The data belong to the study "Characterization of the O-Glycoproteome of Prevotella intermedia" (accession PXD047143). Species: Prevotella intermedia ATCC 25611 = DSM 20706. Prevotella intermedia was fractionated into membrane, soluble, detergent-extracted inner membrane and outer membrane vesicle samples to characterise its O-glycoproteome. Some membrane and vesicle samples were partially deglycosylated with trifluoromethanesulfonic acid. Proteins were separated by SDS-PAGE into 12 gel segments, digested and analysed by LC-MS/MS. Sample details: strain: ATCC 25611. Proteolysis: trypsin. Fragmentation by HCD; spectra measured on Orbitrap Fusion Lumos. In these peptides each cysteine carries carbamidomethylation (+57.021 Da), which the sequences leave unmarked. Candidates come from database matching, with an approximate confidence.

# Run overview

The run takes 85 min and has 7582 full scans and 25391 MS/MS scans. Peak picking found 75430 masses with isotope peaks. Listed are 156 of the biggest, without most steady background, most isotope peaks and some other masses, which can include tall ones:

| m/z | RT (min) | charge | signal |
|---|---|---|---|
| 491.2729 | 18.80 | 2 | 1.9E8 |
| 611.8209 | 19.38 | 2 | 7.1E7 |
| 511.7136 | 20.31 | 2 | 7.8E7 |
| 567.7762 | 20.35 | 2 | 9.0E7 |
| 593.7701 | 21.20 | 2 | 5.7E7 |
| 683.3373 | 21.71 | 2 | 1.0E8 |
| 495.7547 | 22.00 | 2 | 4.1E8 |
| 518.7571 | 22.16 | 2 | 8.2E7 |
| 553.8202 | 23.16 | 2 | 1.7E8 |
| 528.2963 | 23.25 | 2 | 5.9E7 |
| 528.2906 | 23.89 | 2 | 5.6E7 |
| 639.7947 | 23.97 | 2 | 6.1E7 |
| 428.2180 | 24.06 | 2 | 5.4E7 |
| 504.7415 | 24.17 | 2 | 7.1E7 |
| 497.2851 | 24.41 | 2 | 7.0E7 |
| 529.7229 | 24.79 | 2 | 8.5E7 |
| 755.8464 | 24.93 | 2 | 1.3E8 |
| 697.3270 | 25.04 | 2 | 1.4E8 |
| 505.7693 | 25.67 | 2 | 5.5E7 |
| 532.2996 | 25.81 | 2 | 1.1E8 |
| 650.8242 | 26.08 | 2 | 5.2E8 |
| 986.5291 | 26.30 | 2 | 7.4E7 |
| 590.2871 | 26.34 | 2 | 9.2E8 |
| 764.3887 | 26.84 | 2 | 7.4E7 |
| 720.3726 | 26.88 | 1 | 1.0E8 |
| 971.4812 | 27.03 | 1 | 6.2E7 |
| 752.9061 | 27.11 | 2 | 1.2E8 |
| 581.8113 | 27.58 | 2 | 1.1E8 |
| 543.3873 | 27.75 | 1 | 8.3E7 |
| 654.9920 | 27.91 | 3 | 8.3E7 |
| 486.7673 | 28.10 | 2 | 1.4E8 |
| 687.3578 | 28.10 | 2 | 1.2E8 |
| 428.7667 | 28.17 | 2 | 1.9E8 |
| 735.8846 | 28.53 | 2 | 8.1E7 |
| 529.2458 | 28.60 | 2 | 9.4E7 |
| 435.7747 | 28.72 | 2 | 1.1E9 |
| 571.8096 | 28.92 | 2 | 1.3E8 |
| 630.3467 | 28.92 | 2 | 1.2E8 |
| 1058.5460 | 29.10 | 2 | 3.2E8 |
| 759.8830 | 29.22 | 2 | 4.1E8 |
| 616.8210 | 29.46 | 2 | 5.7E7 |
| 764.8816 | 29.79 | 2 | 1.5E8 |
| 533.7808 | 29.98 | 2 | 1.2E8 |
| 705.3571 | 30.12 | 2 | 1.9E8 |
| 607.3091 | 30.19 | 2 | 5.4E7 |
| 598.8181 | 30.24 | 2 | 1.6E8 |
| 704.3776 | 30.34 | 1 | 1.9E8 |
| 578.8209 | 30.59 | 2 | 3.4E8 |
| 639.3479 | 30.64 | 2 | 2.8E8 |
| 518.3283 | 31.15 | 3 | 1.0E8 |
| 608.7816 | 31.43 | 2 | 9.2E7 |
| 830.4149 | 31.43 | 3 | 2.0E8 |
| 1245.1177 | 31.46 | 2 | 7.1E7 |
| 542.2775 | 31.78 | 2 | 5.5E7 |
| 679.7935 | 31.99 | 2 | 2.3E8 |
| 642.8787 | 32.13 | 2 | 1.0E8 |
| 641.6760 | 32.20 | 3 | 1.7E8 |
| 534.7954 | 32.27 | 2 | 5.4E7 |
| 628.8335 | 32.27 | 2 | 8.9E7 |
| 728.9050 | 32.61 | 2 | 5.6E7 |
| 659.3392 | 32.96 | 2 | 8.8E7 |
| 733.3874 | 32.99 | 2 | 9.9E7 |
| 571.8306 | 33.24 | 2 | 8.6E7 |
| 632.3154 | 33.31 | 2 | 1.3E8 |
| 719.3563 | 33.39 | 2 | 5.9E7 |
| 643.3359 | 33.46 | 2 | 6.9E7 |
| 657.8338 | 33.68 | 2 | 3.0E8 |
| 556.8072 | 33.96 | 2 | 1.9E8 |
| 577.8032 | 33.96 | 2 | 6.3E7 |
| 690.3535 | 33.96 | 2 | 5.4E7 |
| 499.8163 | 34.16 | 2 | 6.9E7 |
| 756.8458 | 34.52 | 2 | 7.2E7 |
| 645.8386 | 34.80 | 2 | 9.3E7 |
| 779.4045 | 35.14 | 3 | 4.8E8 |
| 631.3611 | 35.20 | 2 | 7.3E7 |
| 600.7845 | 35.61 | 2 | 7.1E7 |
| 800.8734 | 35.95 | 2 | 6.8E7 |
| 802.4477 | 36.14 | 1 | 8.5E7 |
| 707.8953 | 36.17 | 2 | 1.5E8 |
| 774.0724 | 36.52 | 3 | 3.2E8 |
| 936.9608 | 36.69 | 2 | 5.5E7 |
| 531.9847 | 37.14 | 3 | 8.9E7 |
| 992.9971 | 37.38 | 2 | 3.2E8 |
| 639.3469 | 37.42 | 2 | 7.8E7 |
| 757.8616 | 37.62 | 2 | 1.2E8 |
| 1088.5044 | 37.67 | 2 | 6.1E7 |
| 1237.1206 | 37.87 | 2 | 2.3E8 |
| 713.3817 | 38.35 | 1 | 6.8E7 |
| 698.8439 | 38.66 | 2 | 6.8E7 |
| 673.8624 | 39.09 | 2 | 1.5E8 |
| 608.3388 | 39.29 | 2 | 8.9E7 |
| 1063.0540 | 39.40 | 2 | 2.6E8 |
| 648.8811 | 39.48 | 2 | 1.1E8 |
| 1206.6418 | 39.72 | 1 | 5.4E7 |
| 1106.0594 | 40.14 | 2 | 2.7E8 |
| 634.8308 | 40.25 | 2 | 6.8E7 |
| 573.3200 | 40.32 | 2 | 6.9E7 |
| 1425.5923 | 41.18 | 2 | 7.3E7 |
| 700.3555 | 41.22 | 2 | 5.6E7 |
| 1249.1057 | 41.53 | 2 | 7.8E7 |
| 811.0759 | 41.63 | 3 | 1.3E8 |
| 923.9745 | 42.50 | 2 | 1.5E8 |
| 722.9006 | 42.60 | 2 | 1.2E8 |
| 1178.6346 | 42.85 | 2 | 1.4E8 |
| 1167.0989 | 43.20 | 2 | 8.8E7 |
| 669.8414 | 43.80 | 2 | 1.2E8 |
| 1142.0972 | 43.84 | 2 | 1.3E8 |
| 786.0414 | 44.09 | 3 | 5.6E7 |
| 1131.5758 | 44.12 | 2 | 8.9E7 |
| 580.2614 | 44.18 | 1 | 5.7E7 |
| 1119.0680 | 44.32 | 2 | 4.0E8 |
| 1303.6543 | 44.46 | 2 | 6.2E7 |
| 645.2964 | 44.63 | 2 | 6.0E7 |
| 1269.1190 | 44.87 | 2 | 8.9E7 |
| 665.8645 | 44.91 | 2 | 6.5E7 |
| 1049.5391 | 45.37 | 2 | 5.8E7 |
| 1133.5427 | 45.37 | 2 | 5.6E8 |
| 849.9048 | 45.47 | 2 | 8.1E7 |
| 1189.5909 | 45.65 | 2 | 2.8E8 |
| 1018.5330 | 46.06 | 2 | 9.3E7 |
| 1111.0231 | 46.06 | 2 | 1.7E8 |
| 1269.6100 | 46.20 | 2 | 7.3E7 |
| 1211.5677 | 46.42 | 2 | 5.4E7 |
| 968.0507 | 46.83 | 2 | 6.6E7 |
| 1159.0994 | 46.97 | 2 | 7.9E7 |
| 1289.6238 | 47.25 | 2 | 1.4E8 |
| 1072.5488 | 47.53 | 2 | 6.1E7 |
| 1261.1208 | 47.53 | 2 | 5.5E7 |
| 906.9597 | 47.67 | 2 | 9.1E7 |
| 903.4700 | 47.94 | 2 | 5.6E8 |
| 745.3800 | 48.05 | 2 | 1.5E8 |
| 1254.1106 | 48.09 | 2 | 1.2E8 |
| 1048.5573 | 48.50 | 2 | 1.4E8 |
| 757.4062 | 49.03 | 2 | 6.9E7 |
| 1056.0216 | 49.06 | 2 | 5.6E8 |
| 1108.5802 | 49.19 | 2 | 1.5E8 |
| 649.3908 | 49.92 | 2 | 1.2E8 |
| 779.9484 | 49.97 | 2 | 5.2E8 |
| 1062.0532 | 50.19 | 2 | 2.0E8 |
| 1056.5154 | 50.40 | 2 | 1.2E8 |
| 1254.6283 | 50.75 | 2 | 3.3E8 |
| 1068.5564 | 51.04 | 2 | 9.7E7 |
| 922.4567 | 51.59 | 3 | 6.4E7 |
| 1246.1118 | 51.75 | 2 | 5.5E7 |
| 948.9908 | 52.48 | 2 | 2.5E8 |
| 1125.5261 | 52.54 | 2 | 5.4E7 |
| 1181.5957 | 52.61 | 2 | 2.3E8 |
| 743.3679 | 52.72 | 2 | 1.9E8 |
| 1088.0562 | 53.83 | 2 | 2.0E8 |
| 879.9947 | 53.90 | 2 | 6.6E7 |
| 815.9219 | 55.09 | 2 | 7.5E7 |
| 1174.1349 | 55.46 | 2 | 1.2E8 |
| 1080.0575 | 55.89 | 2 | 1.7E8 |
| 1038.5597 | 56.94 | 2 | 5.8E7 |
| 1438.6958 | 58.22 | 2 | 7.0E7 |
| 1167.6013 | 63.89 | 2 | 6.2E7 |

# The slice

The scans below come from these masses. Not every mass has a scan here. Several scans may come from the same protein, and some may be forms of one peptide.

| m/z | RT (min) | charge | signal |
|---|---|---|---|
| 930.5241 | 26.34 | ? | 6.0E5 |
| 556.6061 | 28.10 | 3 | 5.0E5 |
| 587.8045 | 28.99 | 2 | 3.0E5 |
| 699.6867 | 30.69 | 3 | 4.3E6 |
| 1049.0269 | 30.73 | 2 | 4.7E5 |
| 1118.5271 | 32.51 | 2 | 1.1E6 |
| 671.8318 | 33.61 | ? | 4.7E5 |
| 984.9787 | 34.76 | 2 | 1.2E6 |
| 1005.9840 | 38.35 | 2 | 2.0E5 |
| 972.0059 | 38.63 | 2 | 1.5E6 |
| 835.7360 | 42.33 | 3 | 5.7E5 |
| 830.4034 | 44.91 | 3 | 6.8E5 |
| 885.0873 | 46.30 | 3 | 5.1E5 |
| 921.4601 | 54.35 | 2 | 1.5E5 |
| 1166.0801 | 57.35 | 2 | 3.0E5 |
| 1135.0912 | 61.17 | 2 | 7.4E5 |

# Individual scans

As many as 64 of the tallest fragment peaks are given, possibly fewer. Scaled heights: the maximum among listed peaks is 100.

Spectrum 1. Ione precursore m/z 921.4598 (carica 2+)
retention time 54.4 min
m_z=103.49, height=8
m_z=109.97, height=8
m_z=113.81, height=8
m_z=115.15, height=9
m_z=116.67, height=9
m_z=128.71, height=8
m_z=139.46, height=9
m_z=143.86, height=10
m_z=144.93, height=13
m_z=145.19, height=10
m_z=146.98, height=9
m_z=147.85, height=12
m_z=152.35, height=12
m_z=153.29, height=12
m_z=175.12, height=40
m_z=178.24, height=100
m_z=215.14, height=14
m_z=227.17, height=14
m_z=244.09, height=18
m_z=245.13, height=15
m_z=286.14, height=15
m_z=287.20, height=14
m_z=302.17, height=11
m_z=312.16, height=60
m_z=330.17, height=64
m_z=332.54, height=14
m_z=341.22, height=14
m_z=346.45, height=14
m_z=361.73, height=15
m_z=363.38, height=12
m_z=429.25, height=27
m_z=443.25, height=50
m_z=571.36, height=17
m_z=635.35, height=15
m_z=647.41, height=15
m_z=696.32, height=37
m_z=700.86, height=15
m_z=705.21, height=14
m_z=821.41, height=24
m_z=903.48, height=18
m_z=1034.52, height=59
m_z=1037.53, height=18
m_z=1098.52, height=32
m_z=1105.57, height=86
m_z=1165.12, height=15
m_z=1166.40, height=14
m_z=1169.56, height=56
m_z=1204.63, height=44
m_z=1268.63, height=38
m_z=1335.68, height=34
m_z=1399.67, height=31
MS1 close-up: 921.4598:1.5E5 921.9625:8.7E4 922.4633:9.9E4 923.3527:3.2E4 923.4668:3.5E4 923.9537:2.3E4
What it could be:
* DTILMVANYADTIVM[Oxidation]R (confidence 99%)
Fragment matches: 175.12 [y1], 302.17 [a3], 312.16 [b3-H2O], 330.17 [b3], 443.25 [b4], 571.36 [y5-CH4SO], 635.35 [y5], 821.41 [y7], 1034.52 [y9-CH4SO], 1098.52 [y9], 1105.57 [y10-CH4SO], 1169.56 [y10], 1204.63 [y11-CH4SO], 1268.63 [y11], 1335.68 [y12-CH4SO], 1399.67 [y12]

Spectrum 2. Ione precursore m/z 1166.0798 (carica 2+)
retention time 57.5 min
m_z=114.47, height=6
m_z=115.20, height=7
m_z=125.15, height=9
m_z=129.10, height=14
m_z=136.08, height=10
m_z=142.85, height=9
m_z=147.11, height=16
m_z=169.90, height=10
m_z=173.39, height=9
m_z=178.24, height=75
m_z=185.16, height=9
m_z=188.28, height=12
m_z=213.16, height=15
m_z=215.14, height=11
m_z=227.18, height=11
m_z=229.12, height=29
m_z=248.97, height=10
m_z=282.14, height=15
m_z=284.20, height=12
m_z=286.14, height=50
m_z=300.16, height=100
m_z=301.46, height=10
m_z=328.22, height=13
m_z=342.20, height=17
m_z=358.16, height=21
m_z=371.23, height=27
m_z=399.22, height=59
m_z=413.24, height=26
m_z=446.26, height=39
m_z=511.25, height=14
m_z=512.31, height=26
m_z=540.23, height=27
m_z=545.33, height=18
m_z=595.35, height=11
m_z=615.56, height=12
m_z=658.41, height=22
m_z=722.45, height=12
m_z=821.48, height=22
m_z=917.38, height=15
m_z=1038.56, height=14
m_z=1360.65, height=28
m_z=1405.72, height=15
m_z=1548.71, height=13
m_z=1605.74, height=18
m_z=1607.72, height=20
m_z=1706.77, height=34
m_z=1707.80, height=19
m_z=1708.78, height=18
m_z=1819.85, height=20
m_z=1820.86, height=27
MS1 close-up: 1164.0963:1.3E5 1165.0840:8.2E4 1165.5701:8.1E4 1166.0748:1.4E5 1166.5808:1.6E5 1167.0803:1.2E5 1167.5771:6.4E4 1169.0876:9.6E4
What it could be:
* IDAVILTGGMCYSEYLVGELK (confidence 99%)
Fragment matches: 129.10 [y1-H2O], 136.08 [imm. Y], 147.11 [y1], 185.16 [internal VI-CO], 213.16 [internal VI], 215.14 [internal LT], 227.18 [internal IL], 229.12 [b2], 282.14 [b3-H2O], 284.20 [internal AVI], 286.14 [internal DAV], 300.16 [b3], 328.22 [internal ILT], 371.23 [y3-H2O], 399.22 [b4], 446.26 [y4], 512.31 [b5], 545.33 [y5], 658.41 [y6], 821.48 [y7], 1360.65 [y11], 1548.71 [y13], 1605.74 [y14], 1706.77 [y15], 1819.85 [y16], 1820.86 [y16 isotope]

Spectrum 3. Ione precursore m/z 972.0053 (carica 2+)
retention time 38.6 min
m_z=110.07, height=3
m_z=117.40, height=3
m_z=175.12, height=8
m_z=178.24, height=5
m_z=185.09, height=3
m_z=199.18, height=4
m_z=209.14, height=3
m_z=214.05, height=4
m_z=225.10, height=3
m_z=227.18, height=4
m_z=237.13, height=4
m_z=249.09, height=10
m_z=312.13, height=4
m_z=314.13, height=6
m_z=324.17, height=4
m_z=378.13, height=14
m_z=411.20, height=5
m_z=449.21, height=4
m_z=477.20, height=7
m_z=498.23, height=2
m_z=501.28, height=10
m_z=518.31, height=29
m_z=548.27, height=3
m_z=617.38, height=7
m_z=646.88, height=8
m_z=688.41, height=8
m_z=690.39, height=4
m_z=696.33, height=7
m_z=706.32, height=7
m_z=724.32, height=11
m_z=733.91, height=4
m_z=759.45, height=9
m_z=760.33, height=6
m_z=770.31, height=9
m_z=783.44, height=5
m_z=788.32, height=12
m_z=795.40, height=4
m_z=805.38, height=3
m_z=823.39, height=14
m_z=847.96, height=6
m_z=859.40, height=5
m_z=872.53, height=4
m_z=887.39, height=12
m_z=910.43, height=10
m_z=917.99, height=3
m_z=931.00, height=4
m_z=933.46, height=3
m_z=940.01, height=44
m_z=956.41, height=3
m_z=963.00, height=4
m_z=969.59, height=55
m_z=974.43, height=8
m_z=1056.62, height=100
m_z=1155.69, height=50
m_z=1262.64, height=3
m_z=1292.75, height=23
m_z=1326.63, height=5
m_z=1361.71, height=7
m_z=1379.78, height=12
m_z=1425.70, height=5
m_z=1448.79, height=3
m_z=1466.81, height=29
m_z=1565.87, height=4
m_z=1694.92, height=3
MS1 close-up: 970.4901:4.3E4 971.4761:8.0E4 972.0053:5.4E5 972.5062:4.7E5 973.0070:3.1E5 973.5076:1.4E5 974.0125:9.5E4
What it could be:
* TM[Oxidation]EVSSHVSPIAAVPFVR (confidence 99%)
Fragment matches: 110.07 [imm. H], 175.12 [y1], 185.09 [b2-CH4SO], 209.14 [internal HV-CO], 225.10 [internal SH], 237.13 [internal HV], 249.09 [b2], 312.13 [internal SSH], 314.13 [b3-CH4SO], 324.17 [internal SHV], 378.13 [b3], 411.20 [internal VSSH], 449.21 [a4], 477.20 [b4], 501.28 [y4-NH3], 518.31 [y4], 617.38 [y5], 646.88 [y12 2+], 688.41 [y6], 690.39 [y13 2+], 724.32 [b7-CH4SO], 733.91 [y14 2+], 759.45 [y7], 760.33 [a7], 770.31 [b7-H2O], 783.44 [y15 2+], 788.32 [b7], 823.39 [b8-CH4SO], 847.96 [y16 2+], 859.40 [a8], 872.53 [y8], 887.39 [b8], 910.43 [b9-CH4SO], 940.01 [prec-CH4SO 2+], 956.41 [b9-H2O], 963.00 [prec-H2O 2+], 969.59 [y9], 974.43 [b9], 1056.62 [y10], 1155.69 [y11], 1262.64 [b13-CH4SO], 1292.75 [y12], 1326.63 [b13], 1361.71 [b14-CH4SO], 1379.78 [y13], 1425.70 [b14], 1448.79 [y14-H2O], 1466.81 [y14], 1565.87 [y15], 1694.92 [y16]

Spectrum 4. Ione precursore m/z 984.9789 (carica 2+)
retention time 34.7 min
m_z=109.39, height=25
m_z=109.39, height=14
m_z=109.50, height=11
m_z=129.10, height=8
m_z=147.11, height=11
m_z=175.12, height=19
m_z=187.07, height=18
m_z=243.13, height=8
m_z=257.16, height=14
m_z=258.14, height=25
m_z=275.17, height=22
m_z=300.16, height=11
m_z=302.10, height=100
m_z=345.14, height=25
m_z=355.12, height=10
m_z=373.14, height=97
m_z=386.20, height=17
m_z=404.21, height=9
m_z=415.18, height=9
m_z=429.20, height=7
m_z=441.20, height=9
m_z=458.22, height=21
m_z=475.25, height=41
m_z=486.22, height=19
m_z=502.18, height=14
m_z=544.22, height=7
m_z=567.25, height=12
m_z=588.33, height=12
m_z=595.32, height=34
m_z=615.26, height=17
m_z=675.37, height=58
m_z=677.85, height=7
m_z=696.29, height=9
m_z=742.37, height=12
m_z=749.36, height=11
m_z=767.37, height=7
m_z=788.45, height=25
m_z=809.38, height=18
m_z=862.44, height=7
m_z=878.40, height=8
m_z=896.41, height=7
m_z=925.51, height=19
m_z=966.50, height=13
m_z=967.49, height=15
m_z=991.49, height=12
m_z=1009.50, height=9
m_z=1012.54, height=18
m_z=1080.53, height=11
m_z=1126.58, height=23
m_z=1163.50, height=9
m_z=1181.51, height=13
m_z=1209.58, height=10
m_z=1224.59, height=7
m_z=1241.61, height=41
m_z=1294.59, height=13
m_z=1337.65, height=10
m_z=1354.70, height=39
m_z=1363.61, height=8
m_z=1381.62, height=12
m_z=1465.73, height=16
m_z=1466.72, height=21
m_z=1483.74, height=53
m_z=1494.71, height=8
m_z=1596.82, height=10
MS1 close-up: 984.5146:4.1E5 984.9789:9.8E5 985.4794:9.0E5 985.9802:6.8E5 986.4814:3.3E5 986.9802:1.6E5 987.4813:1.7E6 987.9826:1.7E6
What it could be:
* ADDAIELDNSHISIAEQK (confidence 99%)
Fragment matches: 129.10 [y1-H2O], 147.11 [y1], 187.07 [b2], 243.13 [internal IE], 257.16 [y2-H2O], 258.14 [y2-NH3], 275.17 [y2], 300.16 [internal DAI], 302.10 [b3], 345.14 [a4], 355.12 [b4-H2O], 373.14 [b4], 386.20 [y3-H2O], 404.21 [y3], 415.18 [internal DDAI], 429.20 [internal DAIE], 458.22 [y4-NH3], 475.25 [y4], 486.22 [b5], 588.33 [y5], 615.26 [b6], 675.37 [y6], 677.85 [y12 2+], 742.37 [y13 2+], 788.45 [y7], 925.51 [y8], 1012.54 [y9], 1126.58 [y10], 1163.50 [b11-H2O], 1181.51 [b11], 1224.59 [y11-NH3], 1241.61 [y11], 1294.59 [b12], 1354.70 [y12], 1363.61 [b13-H2O], 1381.62 [b13], 1465.73 [y13-H2O], 1466.72 [y13-NH3], 1483.74 [y13], 1494.71 [b14], 1596.82 [y14]

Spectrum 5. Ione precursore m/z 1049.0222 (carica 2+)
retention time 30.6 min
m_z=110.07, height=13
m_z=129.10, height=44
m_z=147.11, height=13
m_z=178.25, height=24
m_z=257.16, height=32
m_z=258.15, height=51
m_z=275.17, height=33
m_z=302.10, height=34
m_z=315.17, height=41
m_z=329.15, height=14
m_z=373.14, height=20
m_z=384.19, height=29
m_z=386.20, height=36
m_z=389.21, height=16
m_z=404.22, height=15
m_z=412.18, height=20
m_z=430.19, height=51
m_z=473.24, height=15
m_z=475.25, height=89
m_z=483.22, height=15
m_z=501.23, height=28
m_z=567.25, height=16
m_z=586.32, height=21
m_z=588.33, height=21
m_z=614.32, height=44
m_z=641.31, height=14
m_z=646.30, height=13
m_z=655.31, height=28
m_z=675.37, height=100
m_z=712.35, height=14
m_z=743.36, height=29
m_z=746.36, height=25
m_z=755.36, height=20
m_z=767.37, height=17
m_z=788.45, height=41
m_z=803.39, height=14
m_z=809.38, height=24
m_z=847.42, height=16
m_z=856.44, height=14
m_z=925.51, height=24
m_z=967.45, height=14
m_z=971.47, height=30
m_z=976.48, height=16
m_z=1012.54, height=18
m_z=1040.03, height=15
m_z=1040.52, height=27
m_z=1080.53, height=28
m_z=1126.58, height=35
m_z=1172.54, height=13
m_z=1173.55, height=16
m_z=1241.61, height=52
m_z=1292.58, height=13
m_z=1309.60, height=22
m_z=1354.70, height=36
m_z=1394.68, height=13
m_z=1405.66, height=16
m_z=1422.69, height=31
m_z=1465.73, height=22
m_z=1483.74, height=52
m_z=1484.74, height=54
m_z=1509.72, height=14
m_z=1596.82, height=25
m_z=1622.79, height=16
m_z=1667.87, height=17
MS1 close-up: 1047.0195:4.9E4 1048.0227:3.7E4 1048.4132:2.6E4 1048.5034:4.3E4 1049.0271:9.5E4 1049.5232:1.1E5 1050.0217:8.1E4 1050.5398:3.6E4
Against scan 4, the neutral mass is about 128.09 Da heavier. The peaks in common include that scan's y7, y8, y9, y10, y11, y12, y13 and y14. Moved by the same mass: scan 4's b2 to 315.17 (b3 here), b3 to 430.19 (b4 here), b4 to 501.23 (b5 here), b5 to 614.32 (b6 here), b6 to 743.36 (b7 here).
What it could be:
* KADDAIELDNSHISIAEQK (confidence 99%)
Fragment matches: 110.07 [imm. H], 129.10 [y1-H2O], 147.11 [y1], 257.16 [y2-H2O], 258.15 [y2-NH3], 275.17 [y2], 302.10 [internal ADD], 315.17 [b3], 329.15 [internal AEQ], 373.14 [internal ADDA], 386.20 [y3-H2O], 404.22 [y3], 412.18 [b4-H2O], 430.19 [b4], 473.24 [a5], 475.25 [y4], 483.22 [b5-H2O], 501.23 [b5], 586.32 [a6], 588.33 [y5], 614.32 [b6], 646.30 [b12-H2O 2+], 655.31 [b12 2+], 675.37 [y6], 743.36 [b7], 746.36 [b14-H2O 2+], 755.36 [b14 2+], 788.45 [y7], 803.39 [b15-NH3 2+], 847.42 [b16 2+], 856.44 [b8], 925.51 [y8], 967.45 [b18-NH3 2+], 971.47 [b9], 1012.54 [y9], 1040.03 [prec-H2O 2+], 1040.52 [prec-NH3 2+], 1126.58 [y10], 1172.54 [b11], 1173.55 [b11 isotope], 1241.61 [y11], 1292.58 [b12-NH3], 1309.60 [b12], 1354.70 [y12], 1405.66 [b13-NH3], 1422.69 [b13], 1465.73 [y13-H2O], 1483.74 [y13], 1484.74 [y13 isotope], 1509.72 [b14], 1596.82 [y14], 1622.79 [b15], 1667.87 [y15]

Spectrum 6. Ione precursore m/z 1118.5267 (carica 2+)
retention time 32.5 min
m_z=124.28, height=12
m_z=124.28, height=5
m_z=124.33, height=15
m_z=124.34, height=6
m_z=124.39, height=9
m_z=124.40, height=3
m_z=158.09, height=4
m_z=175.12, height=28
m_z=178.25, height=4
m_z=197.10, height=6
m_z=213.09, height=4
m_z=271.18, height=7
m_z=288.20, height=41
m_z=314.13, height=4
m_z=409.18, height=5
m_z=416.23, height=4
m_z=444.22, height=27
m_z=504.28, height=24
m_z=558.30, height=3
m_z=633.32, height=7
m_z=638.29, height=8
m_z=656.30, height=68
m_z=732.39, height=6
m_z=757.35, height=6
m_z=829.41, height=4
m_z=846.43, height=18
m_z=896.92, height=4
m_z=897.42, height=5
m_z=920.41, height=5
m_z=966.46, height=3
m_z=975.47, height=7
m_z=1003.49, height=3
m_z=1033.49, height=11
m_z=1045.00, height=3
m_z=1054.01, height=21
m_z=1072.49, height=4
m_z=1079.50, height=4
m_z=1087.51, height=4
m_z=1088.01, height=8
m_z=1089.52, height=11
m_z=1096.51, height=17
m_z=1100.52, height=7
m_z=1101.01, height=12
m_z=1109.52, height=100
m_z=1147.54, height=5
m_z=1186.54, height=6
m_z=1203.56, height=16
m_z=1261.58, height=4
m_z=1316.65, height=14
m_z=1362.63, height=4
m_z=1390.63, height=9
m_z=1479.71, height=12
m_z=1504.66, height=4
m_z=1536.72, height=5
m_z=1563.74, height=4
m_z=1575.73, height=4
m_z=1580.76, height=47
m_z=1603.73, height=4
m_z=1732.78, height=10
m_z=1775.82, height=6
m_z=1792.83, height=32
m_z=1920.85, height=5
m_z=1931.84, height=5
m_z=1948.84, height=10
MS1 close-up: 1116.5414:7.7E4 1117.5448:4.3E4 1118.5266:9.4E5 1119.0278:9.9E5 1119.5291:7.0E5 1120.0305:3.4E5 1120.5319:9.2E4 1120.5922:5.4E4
What it could be:
* ETGRPDTYLNNENVESEIR (confidence 99%)
Fragment matches: 158.09 [y1-NH3], 175.12 [y1], 213.09 [b2-H2O], 271.18 [y2-NH3], 288.20 [y2], 314.13 [internal PDT], 416.23 [a4], 444.22 [b4], 504.28 [y4], 633.32 [y5], 638.29 [b6-H2O], 656.30 [b6], 732.39 [y6], 757.35 [b7], 829.41 [y7-NH3], 846.43 [y7], 896.92 [y15 2+], 897.42 [y15 2+ isotope], 920.41 [b8], 966.46 [y16-NH3 2+], 975.47 [y8], 1003.49 [y17 2+], 1033.49 [b9], 1045.00 [y18-H2O 2+], 1054.01 [y18 2+], 1072.49 [y9-NH3], 1089.52 [y9], 1109.52 [prec-H2O 2+], 1147.54 [b10], 1186.54 [y10-NH3], 1203.56 [y10], 1261.58 [b11], 1316.65 [y11], 1362.63 [a12], 1390.63 [b12], 1479.71 [y12], 1504.66 [b13], 1563.74 [y13-NH3], 1575.73 [a14], 1580.76 [y13], 1603.73 [b14], 1732.78 [b15], 1775.82 [y15-NH3], 1792.83 [y15], 1920.85 [a17], 1931.84 [b17-NH3], 1948.84 [b17]

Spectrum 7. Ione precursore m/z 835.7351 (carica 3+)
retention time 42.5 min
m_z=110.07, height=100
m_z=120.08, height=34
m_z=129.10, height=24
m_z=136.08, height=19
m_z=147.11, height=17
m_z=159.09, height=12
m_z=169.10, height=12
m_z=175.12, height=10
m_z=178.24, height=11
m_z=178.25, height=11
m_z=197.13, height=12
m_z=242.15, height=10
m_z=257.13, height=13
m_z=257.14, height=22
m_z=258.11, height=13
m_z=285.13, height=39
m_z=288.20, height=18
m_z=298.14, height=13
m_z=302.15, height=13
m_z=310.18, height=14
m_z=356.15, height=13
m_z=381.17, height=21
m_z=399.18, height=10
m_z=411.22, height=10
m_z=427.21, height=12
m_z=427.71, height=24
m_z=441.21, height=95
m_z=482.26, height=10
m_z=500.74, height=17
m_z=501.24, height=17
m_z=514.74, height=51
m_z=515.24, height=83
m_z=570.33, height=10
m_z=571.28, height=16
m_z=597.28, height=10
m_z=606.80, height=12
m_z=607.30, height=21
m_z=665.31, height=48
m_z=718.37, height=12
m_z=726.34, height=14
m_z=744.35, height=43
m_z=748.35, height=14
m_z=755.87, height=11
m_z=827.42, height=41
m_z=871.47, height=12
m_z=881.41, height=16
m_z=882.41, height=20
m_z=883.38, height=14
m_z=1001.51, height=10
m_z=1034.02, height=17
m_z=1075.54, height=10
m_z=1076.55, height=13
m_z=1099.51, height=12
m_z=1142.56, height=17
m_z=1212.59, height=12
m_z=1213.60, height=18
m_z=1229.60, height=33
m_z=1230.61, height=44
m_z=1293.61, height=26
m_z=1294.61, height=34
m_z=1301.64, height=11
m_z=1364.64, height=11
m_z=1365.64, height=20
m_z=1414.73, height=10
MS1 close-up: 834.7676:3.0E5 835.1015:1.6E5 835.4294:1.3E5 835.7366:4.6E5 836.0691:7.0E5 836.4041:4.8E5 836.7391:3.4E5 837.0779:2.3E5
What it could be:
* HFNPTFHFIAPAELAM[Oxidation]PEEYK (confidence 99%)
Fragment matches: 110.07 [imm. H], 120.08 [imm. F], 129.10 [y1-H2O], 136.08 [imm. Y], 147.11 [y1], 169.10 [internal AP], 257.14 [a2], 285.13 [b2], 298.14 [internal PAE], 310.18 [y2], 356.15 [internal PEE], 381.17 [b3-H2O], 399.18 [b3], 411.22 [internal PAEL], 441.21 [b7 2+], 482.26 [internal PAELA], 514.74 [b8 2+], 571.28 [b9 2+], 597.28 [b5], 606.80 [b10 2+], 665.31 [y5], 726.34 [b6-H2O], 744.35 [b6], 748.35 [y6-CH4SO], 881.41 [b7], 883.38 [y7], 1212.59 [b10], 1213.60 [b10 isotope], 1229.60 [y11-CH4SO], 1230.61 [y11-CH4SO isotope], 1293.61 [y11], 1294.61 [y11 isotope], 1364.64 [y12]

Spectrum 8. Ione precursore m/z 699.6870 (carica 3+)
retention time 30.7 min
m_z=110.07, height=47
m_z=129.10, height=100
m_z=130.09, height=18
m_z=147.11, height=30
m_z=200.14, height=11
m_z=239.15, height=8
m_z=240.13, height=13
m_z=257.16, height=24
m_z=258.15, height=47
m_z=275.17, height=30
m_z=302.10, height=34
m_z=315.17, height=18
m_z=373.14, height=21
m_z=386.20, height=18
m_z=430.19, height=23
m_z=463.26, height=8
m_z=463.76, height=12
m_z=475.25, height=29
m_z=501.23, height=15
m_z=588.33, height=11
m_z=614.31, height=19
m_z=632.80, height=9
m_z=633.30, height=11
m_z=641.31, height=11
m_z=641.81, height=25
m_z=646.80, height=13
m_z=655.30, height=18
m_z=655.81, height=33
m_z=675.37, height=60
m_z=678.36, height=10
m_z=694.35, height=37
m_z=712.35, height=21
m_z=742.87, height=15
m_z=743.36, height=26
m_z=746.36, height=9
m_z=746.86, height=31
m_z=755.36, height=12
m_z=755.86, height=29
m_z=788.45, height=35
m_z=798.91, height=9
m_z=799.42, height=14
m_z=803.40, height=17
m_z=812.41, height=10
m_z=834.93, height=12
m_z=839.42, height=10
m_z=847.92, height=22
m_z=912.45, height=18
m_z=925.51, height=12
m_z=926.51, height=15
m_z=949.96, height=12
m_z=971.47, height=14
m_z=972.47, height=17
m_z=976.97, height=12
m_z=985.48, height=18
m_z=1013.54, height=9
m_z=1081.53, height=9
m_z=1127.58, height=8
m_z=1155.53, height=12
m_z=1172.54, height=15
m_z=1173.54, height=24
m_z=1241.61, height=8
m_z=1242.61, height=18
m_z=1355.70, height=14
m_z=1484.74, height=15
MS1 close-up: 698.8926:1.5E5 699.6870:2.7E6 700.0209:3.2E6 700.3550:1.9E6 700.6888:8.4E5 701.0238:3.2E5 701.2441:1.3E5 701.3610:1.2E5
The same neutral mass as scan 5, at another charge and at about the same time. Recurring here: scan 5's y1, y2, y4, y5, y6, y7, y8 and y11.
What it could be:
* KADDAIELDNSHISIAEQK (confidence 99%)
Fragment matches: 110.07 [imm. H], 129.10 [y1-H2O], 130.09 [y1-NH3], 147.11 [y1], 200.14 [b2], 257.16 [y2-H2O], 258.15 [y2-NH3], 275.17 [y2], 302.10 [internal ADD], 315.17 [b3], 373.14 [internal ADDA], 386.20 [y3-H2O], 430.19 [b4], 463.26 [y8 2+], 475.25 [y4], 501.23 [b5], 588.33 [y5], 614.31 [b6], 655.30 [b12 2+], 675.37 [y6], 743.36 [b7], 746.36 [b14-H2O 2+], 755.36 [b14 2+], 788.45 [y7], 798.91 [y14 2+], 799.42 [y14 2+ isotope], 839.42 [b8-NH3], 925.51 [y8], 971.47 [b9], 972.47 [b9 isotope], 1172.54 [b11], 1241.61 [y11]

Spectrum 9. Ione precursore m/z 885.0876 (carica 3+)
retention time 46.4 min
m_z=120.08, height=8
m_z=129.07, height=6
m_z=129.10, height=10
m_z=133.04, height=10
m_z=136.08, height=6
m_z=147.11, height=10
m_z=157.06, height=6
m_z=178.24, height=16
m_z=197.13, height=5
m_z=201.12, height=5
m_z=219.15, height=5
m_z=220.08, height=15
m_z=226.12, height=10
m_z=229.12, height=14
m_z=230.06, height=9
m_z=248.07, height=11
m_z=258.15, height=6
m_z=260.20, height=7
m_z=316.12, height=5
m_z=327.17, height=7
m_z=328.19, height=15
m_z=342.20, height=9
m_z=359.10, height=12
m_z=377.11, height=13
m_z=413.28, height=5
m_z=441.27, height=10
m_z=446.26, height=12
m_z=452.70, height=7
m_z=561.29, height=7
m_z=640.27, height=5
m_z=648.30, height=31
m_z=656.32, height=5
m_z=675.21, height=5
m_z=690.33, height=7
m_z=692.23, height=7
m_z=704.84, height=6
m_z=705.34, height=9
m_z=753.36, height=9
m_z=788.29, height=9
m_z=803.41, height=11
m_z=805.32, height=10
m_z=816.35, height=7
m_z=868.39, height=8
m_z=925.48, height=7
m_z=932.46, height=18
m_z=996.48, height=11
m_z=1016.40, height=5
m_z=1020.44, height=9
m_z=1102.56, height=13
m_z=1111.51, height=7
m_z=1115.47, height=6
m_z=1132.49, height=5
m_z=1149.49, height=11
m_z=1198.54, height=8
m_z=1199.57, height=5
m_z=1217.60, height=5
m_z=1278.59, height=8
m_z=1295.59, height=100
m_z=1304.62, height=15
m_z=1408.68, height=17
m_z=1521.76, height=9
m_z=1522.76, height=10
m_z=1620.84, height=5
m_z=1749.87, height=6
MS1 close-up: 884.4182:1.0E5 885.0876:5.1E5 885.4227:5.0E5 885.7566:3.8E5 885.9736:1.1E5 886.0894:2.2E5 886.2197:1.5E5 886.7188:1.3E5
What it could be:
* CSESNNIVEVIIPSDKDLCGFEK (confidence 99%)
Fragment matches: 120.08 [imm. F], 129.10 [y1-H2O], 133.04 [a1], 147.11 [y1], 201.12 [internal VE-CO], 220.08 [a2], 229.12 [internal VE], 230.06 [b2-H2O], 248.07 [b2], 258.15 [y2-H2O], 316.12 [internal SNN], 328.19 [internal VEV], 342.20 [internal IVE], 359.10 [b3-H2O], 377.11 [b3], 441.27 [internal IVEV], 640.27 [y5], 648.30 [y11 2+], 656.32 [internal PSDKDL], 675.21 [b6-NH3], 692.23 [b6], 704.84 [y12 2+], 705.34 [y12 2+ isotope], 753.36 [y6], 788.29 [b7-NH3], 805.32 [b7], 868.39 [y7], 996.48 [y8], 1016.40 [b9-NH3], 1111.51 [y9], 1115.47 [b10-NH3], 1132.49 [b10], 1198.54 [y10], 1295.59 [y11], 1408.68 [y12], 1521.76 [y13], 1522.76 [y13 isotope], 1620.84 [y14], 1749.87 [y15]

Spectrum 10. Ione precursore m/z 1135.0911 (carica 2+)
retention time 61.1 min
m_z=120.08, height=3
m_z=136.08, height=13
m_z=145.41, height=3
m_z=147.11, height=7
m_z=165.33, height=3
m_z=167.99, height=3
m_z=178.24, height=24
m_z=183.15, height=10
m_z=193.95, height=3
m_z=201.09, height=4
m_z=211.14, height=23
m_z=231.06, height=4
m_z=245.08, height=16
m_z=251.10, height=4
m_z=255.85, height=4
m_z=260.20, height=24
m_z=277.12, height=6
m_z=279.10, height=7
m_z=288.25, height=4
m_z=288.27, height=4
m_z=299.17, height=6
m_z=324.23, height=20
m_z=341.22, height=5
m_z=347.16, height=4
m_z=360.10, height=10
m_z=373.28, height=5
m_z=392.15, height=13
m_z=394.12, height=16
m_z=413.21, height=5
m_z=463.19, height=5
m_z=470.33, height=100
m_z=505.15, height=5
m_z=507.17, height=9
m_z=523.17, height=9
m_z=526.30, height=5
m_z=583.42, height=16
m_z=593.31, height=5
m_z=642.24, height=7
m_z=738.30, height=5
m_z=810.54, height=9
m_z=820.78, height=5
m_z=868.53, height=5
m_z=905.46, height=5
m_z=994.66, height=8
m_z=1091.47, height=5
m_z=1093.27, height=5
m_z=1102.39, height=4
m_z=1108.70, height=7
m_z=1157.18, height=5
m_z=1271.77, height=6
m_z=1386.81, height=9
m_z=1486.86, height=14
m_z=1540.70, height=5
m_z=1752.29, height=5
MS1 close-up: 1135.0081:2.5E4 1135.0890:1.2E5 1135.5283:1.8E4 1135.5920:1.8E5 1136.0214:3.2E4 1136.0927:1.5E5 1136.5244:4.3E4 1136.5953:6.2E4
What it could be:
* YDDEFLTNYNAINIIPLLK (confidence 99%)
Fragment matches: 120.08 [imm. F], 136.08 [imm. Y], 147.11 [y1], 183.15 [internal IP-CO], 211.14 [internal IP], 231.06 [internal DD], 245.08 [internal DE], 251.10 [a2], 260.20 [y2], 277.12 [internal EF], 279.10 [b2], 299.17 [internal NAI], 324.23 [internal IIP], 341.22 [internal INI], 360.10 [internal DDE], 373.28 [y3], 392.15 [internal DEF], 394.12 [b3], 413.21 [internal NAIN], 463.19 [internal NYNA], 470.33 [y4], 505.15 [b4-H2O], 507.17 [internal DDEF], 523.17 [b4], 583.42 [y5], 810.54 [y7], 994.66 [y9], 1108.70 [y10], 1271.77 [y11], 1486.86 [y13]

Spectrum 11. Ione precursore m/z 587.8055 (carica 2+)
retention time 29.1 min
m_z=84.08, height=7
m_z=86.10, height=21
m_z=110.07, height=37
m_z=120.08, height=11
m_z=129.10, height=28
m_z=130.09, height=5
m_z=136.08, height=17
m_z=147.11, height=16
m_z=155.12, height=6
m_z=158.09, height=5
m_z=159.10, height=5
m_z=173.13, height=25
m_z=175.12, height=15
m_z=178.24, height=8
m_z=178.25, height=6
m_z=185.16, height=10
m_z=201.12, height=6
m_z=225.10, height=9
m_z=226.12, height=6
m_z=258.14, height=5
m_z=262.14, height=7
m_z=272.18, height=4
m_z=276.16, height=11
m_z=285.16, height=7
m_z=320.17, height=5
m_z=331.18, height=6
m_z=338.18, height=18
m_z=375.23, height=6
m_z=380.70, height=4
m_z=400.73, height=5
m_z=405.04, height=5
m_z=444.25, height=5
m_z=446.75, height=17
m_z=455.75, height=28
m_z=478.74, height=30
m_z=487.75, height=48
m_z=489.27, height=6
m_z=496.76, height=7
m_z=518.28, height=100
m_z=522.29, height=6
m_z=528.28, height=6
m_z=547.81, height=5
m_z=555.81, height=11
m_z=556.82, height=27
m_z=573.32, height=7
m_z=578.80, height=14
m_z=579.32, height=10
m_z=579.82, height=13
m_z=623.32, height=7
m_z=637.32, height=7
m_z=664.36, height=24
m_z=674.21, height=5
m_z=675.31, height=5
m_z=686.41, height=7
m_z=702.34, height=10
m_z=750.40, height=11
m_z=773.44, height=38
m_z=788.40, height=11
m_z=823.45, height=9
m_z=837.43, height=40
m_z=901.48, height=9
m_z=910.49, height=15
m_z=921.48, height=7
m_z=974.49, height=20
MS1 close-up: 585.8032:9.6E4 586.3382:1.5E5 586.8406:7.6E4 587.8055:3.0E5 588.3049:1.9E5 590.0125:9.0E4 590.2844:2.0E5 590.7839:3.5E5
What it could be:
* TVHSLLM[Oxidation]AMR (confidence 65%)
* TVHSLLMAM[Oxidation]R (confidence 30%)
The fragments leave the site open.
Fragment matches (best match): 86.10 [imm. L/I], 110.07 [imm. H], 158.09 [y1-NH3], 173.13 [a2], 175.12 [y1], 201.12 [b2], 320.17 [b3-H2O], 338.18 [b3], 455.75 [y8-CH4SO 2+], 478.74 [y8-H2O 2+], 487.75 [y8 2+], 528.28 [y9-H2O 2+], 555.81 [prec-CH4SO 2+], 573.32 [y5-CH4SO], 578.80 [prec-H2O 2+], 637.32 [y5], 686.41 [y6-CH4SO], 750.40 [y6], 773.44 [y7-CH4SO], 837.43 [y7], 910.49 [y8-CH4SO], 974.49 [y8]

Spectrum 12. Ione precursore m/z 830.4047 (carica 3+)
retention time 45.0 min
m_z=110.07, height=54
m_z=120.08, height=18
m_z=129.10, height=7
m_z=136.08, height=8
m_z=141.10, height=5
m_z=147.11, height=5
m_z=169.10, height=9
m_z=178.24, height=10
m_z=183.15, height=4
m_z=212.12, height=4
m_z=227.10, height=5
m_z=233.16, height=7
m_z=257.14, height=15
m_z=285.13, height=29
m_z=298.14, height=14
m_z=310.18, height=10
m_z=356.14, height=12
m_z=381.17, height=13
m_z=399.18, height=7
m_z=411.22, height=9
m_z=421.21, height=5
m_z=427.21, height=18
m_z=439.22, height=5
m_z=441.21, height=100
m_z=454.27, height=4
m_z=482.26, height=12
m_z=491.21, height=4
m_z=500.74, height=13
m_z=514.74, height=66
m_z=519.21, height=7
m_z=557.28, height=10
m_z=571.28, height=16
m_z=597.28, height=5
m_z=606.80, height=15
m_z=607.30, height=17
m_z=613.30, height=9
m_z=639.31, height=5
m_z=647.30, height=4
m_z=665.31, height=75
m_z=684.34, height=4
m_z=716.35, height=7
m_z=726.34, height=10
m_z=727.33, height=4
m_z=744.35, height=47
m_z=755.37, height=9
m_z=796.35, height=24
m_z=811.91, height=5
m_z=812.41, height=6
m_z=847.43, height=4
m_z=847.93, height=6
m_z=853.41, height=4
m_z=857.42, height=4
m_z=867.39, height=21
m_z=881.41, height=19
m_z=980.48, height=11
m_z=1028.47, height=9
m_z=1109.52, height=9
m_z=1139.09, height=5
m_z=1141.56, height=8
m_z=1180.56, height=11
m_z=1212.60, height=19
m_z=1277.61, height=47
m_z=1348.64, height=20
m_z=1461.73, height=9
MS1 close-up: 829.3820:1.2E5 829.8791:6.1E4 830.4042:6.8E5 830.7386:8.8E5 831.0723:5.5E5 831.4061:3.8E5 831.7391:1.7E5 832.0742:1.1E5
Against scan 7, this peptide measures about 15.99 Da lighter. Recurring here: scan 7's b7 2+, b8 2+, b9 2+, b10, b10 2+, y1, y2 and y5. Shifted by that mass: scan 7's y7 to 867.39, y11 to 1277.61, y12 to 1348.64.
What it could be:
* HFNPTFHFIAPAELAMPEEYK (confidence 99%)
Fragment matches: 110.07 [imm. H], 120.08 [imm. F], 129.10 [y1-H2O], 136.08 [imm. Y], 141.10 [internal AP-CO], 147.11 [y1], 169.10 [internal AP], 227.10 [internal PE], 257.14 [a2], 285.13 [b2], 298.14 [internal PAE], 310.18 [y2], 356.14 [internal PEE], 381.17 [b3-H2O], 399.18 [b3], 411.22 [internal PAEL], 421.21 [y3-H2O], 439.22 [y3], 441.21 [b7 2+], 482.26 [internal PAELA], 514.74 [b8 2+], 519.21 [internal PEEY], 571.28 [b9 2+], 597.28 [b5], 606.80 [b10 2+], 607.30 [b10 2+ isotope], 613.30 [internal PAELAM], 639.31 [y11 2+], 647.30 [y5-H2O], 665.31 [y5], 716.35 [a6], 726.34 [b6-H2O], 744.35 [b6], 755.37 [b13 2+], 796.35 [y6], 811.91 [b14 2+], 812.41 [b14 2+ isotope], 847.43 [b15 2+], 847.93 [b15 2+ isotope], 853.41 [a7], 867.39 [y7], 881.41 [b7], 980.48 [y8], 1028.47 [b8], 1109.52 [y9], 1141.56 [b9], 1180.56 [y10], 1212.60 [b10], 1277.61 [y11], 1348.64 [y12], 1461.73 [y13]

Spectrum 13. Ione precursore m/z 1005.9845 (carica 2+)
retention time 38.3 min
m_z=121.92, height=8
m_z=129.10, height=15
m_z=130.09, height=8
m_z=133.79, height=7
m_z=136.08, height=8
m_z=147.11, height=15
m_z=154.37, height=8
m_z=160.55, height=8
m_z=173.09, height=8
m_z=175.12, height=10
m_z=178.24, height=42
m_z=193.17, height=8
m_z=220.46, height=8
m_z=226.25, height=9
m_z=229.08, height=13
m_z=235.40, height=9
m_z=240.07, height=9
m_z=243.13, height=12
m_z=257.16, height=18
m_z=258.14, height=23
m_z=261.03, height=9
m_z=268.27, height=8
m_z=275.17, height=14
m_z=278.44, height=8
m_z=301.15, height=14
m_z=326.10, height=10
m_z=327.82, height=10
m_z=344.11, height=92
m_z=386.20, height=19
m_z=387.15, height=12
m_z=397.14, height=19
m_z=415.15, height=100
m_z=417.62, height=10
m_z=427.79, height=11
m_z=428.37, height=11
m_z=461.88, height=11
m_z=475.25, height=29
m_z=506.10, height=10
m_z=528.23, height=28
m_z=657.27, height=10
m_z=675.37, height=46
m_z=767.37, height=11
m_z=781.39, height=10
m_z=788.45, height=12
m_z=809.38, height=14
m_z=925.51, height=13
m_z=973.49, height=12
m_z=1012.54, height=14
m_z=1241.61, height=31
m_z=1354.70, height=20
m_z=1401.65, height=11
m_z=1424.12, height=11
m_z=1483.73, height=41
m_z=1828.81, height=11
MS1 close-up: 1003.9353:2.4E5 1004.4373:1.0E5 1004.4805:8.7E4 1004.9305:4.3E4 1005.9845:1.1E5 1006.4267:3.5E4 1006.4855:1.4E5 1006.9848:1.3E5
Against scan 4, the neutral mass is about 42.01 Da heavier. The peaks in common include that scan's y4, y6, y7, y8, y9, y11, y12 and y13. Shifted by that mass: that scan's b2 to 229.08, b3 to 344.11, b4 to 415.15, b5 to 528.23, b6 to 657.27.
What it could be:
* [Acetyl]-ADDAIELDNSHISIAEQK (confidence 85%)
Fragment matches: 129.10 [y1-H2O], 130.09 [y1-NH3], 147.11 [y1], 229.08 [b2], 243.13 [internal IE], 257.16 [y2-H2O], 258.14 [y2-NH3], 275.17 [y2], 326.10 [b3-H2O], 344.11 [b3], 386.20 [y3-H2O], 387.15 [a4], 397.14 [b4-H2O], 415.15 [b4], 475.25 [y4], 528.23 [b5], 657.27 [b6], 675.37 [y6], 788.45 [y7], 925.51 [y8], 1012.54 [y9], 1241.61 [y11], 1354.70 [y12], 1483.73 [y13]

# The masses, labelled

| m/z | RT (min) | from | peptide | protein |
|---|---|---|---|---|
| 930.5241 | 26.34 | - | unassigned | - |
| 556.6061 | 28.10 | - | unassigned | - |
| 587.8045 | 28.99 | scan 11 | TVHSLLM[Oxidation]AMR (site uncertain) | pyrB |
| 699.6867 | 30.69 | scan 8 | KADDAIELDNSHISIAEQK | cmk |
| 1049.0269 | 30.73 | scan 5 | KADDAIELDNSHISIAEQK | cmk |
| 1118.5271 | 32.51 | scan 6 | ETGRPDTYLNNENVESEIR | cmk |
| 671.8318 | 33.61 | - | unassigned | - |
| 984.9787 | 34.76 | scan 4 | ADDAIELDNSHISIAEQK | cmk |
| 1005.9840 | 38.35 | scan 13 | [Acetyl]-ADDAIELDNSHISIAEQK | cmk |
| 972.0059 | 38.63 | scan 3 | TM[Oxidation]EVSSHVSPIAAVPFVR | cmk |
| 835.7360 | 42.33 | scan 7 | HFNPTFHFIAPAELAM[Oxidation]PEEYK | pyrB |
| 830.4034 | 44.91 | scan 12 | HFNPTFHFIAPAELAMPEEYK | pyrB |
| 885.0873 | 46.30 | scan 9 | CSESNNIVEVIIPSDKDLCGFEK | DNA topoisomerase II (A0A2G8I2W5) |
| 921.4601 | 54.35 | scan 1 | DTILMVANYADTIVM[Oxidation]R | pyrB |
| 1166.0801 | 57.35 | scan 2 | IDAVILTGGMCYSEYLVGELK | buk |
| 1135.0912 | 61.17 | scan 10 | YDDEFLTNYNAINIIPLLK | Hydrophobe/amphiphile efflux-1 family RND transporter (A0AAJ3RR09) |

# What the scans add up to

- Scans 1, 7, 11 and 12: 3 peptides of Aspartate carbamoyltransferase (pyrB, A0A2A6ECV3). These scans cover residues 86-101 and 163-193 of its 315 residues.
- Scans 3, 4, 5, 6, 8 and 13: 4 peptides of Cytidylate kinase (cmk, A0A2G8I840). These scans cover residues 78-114 and 199-217 of its 230 residues.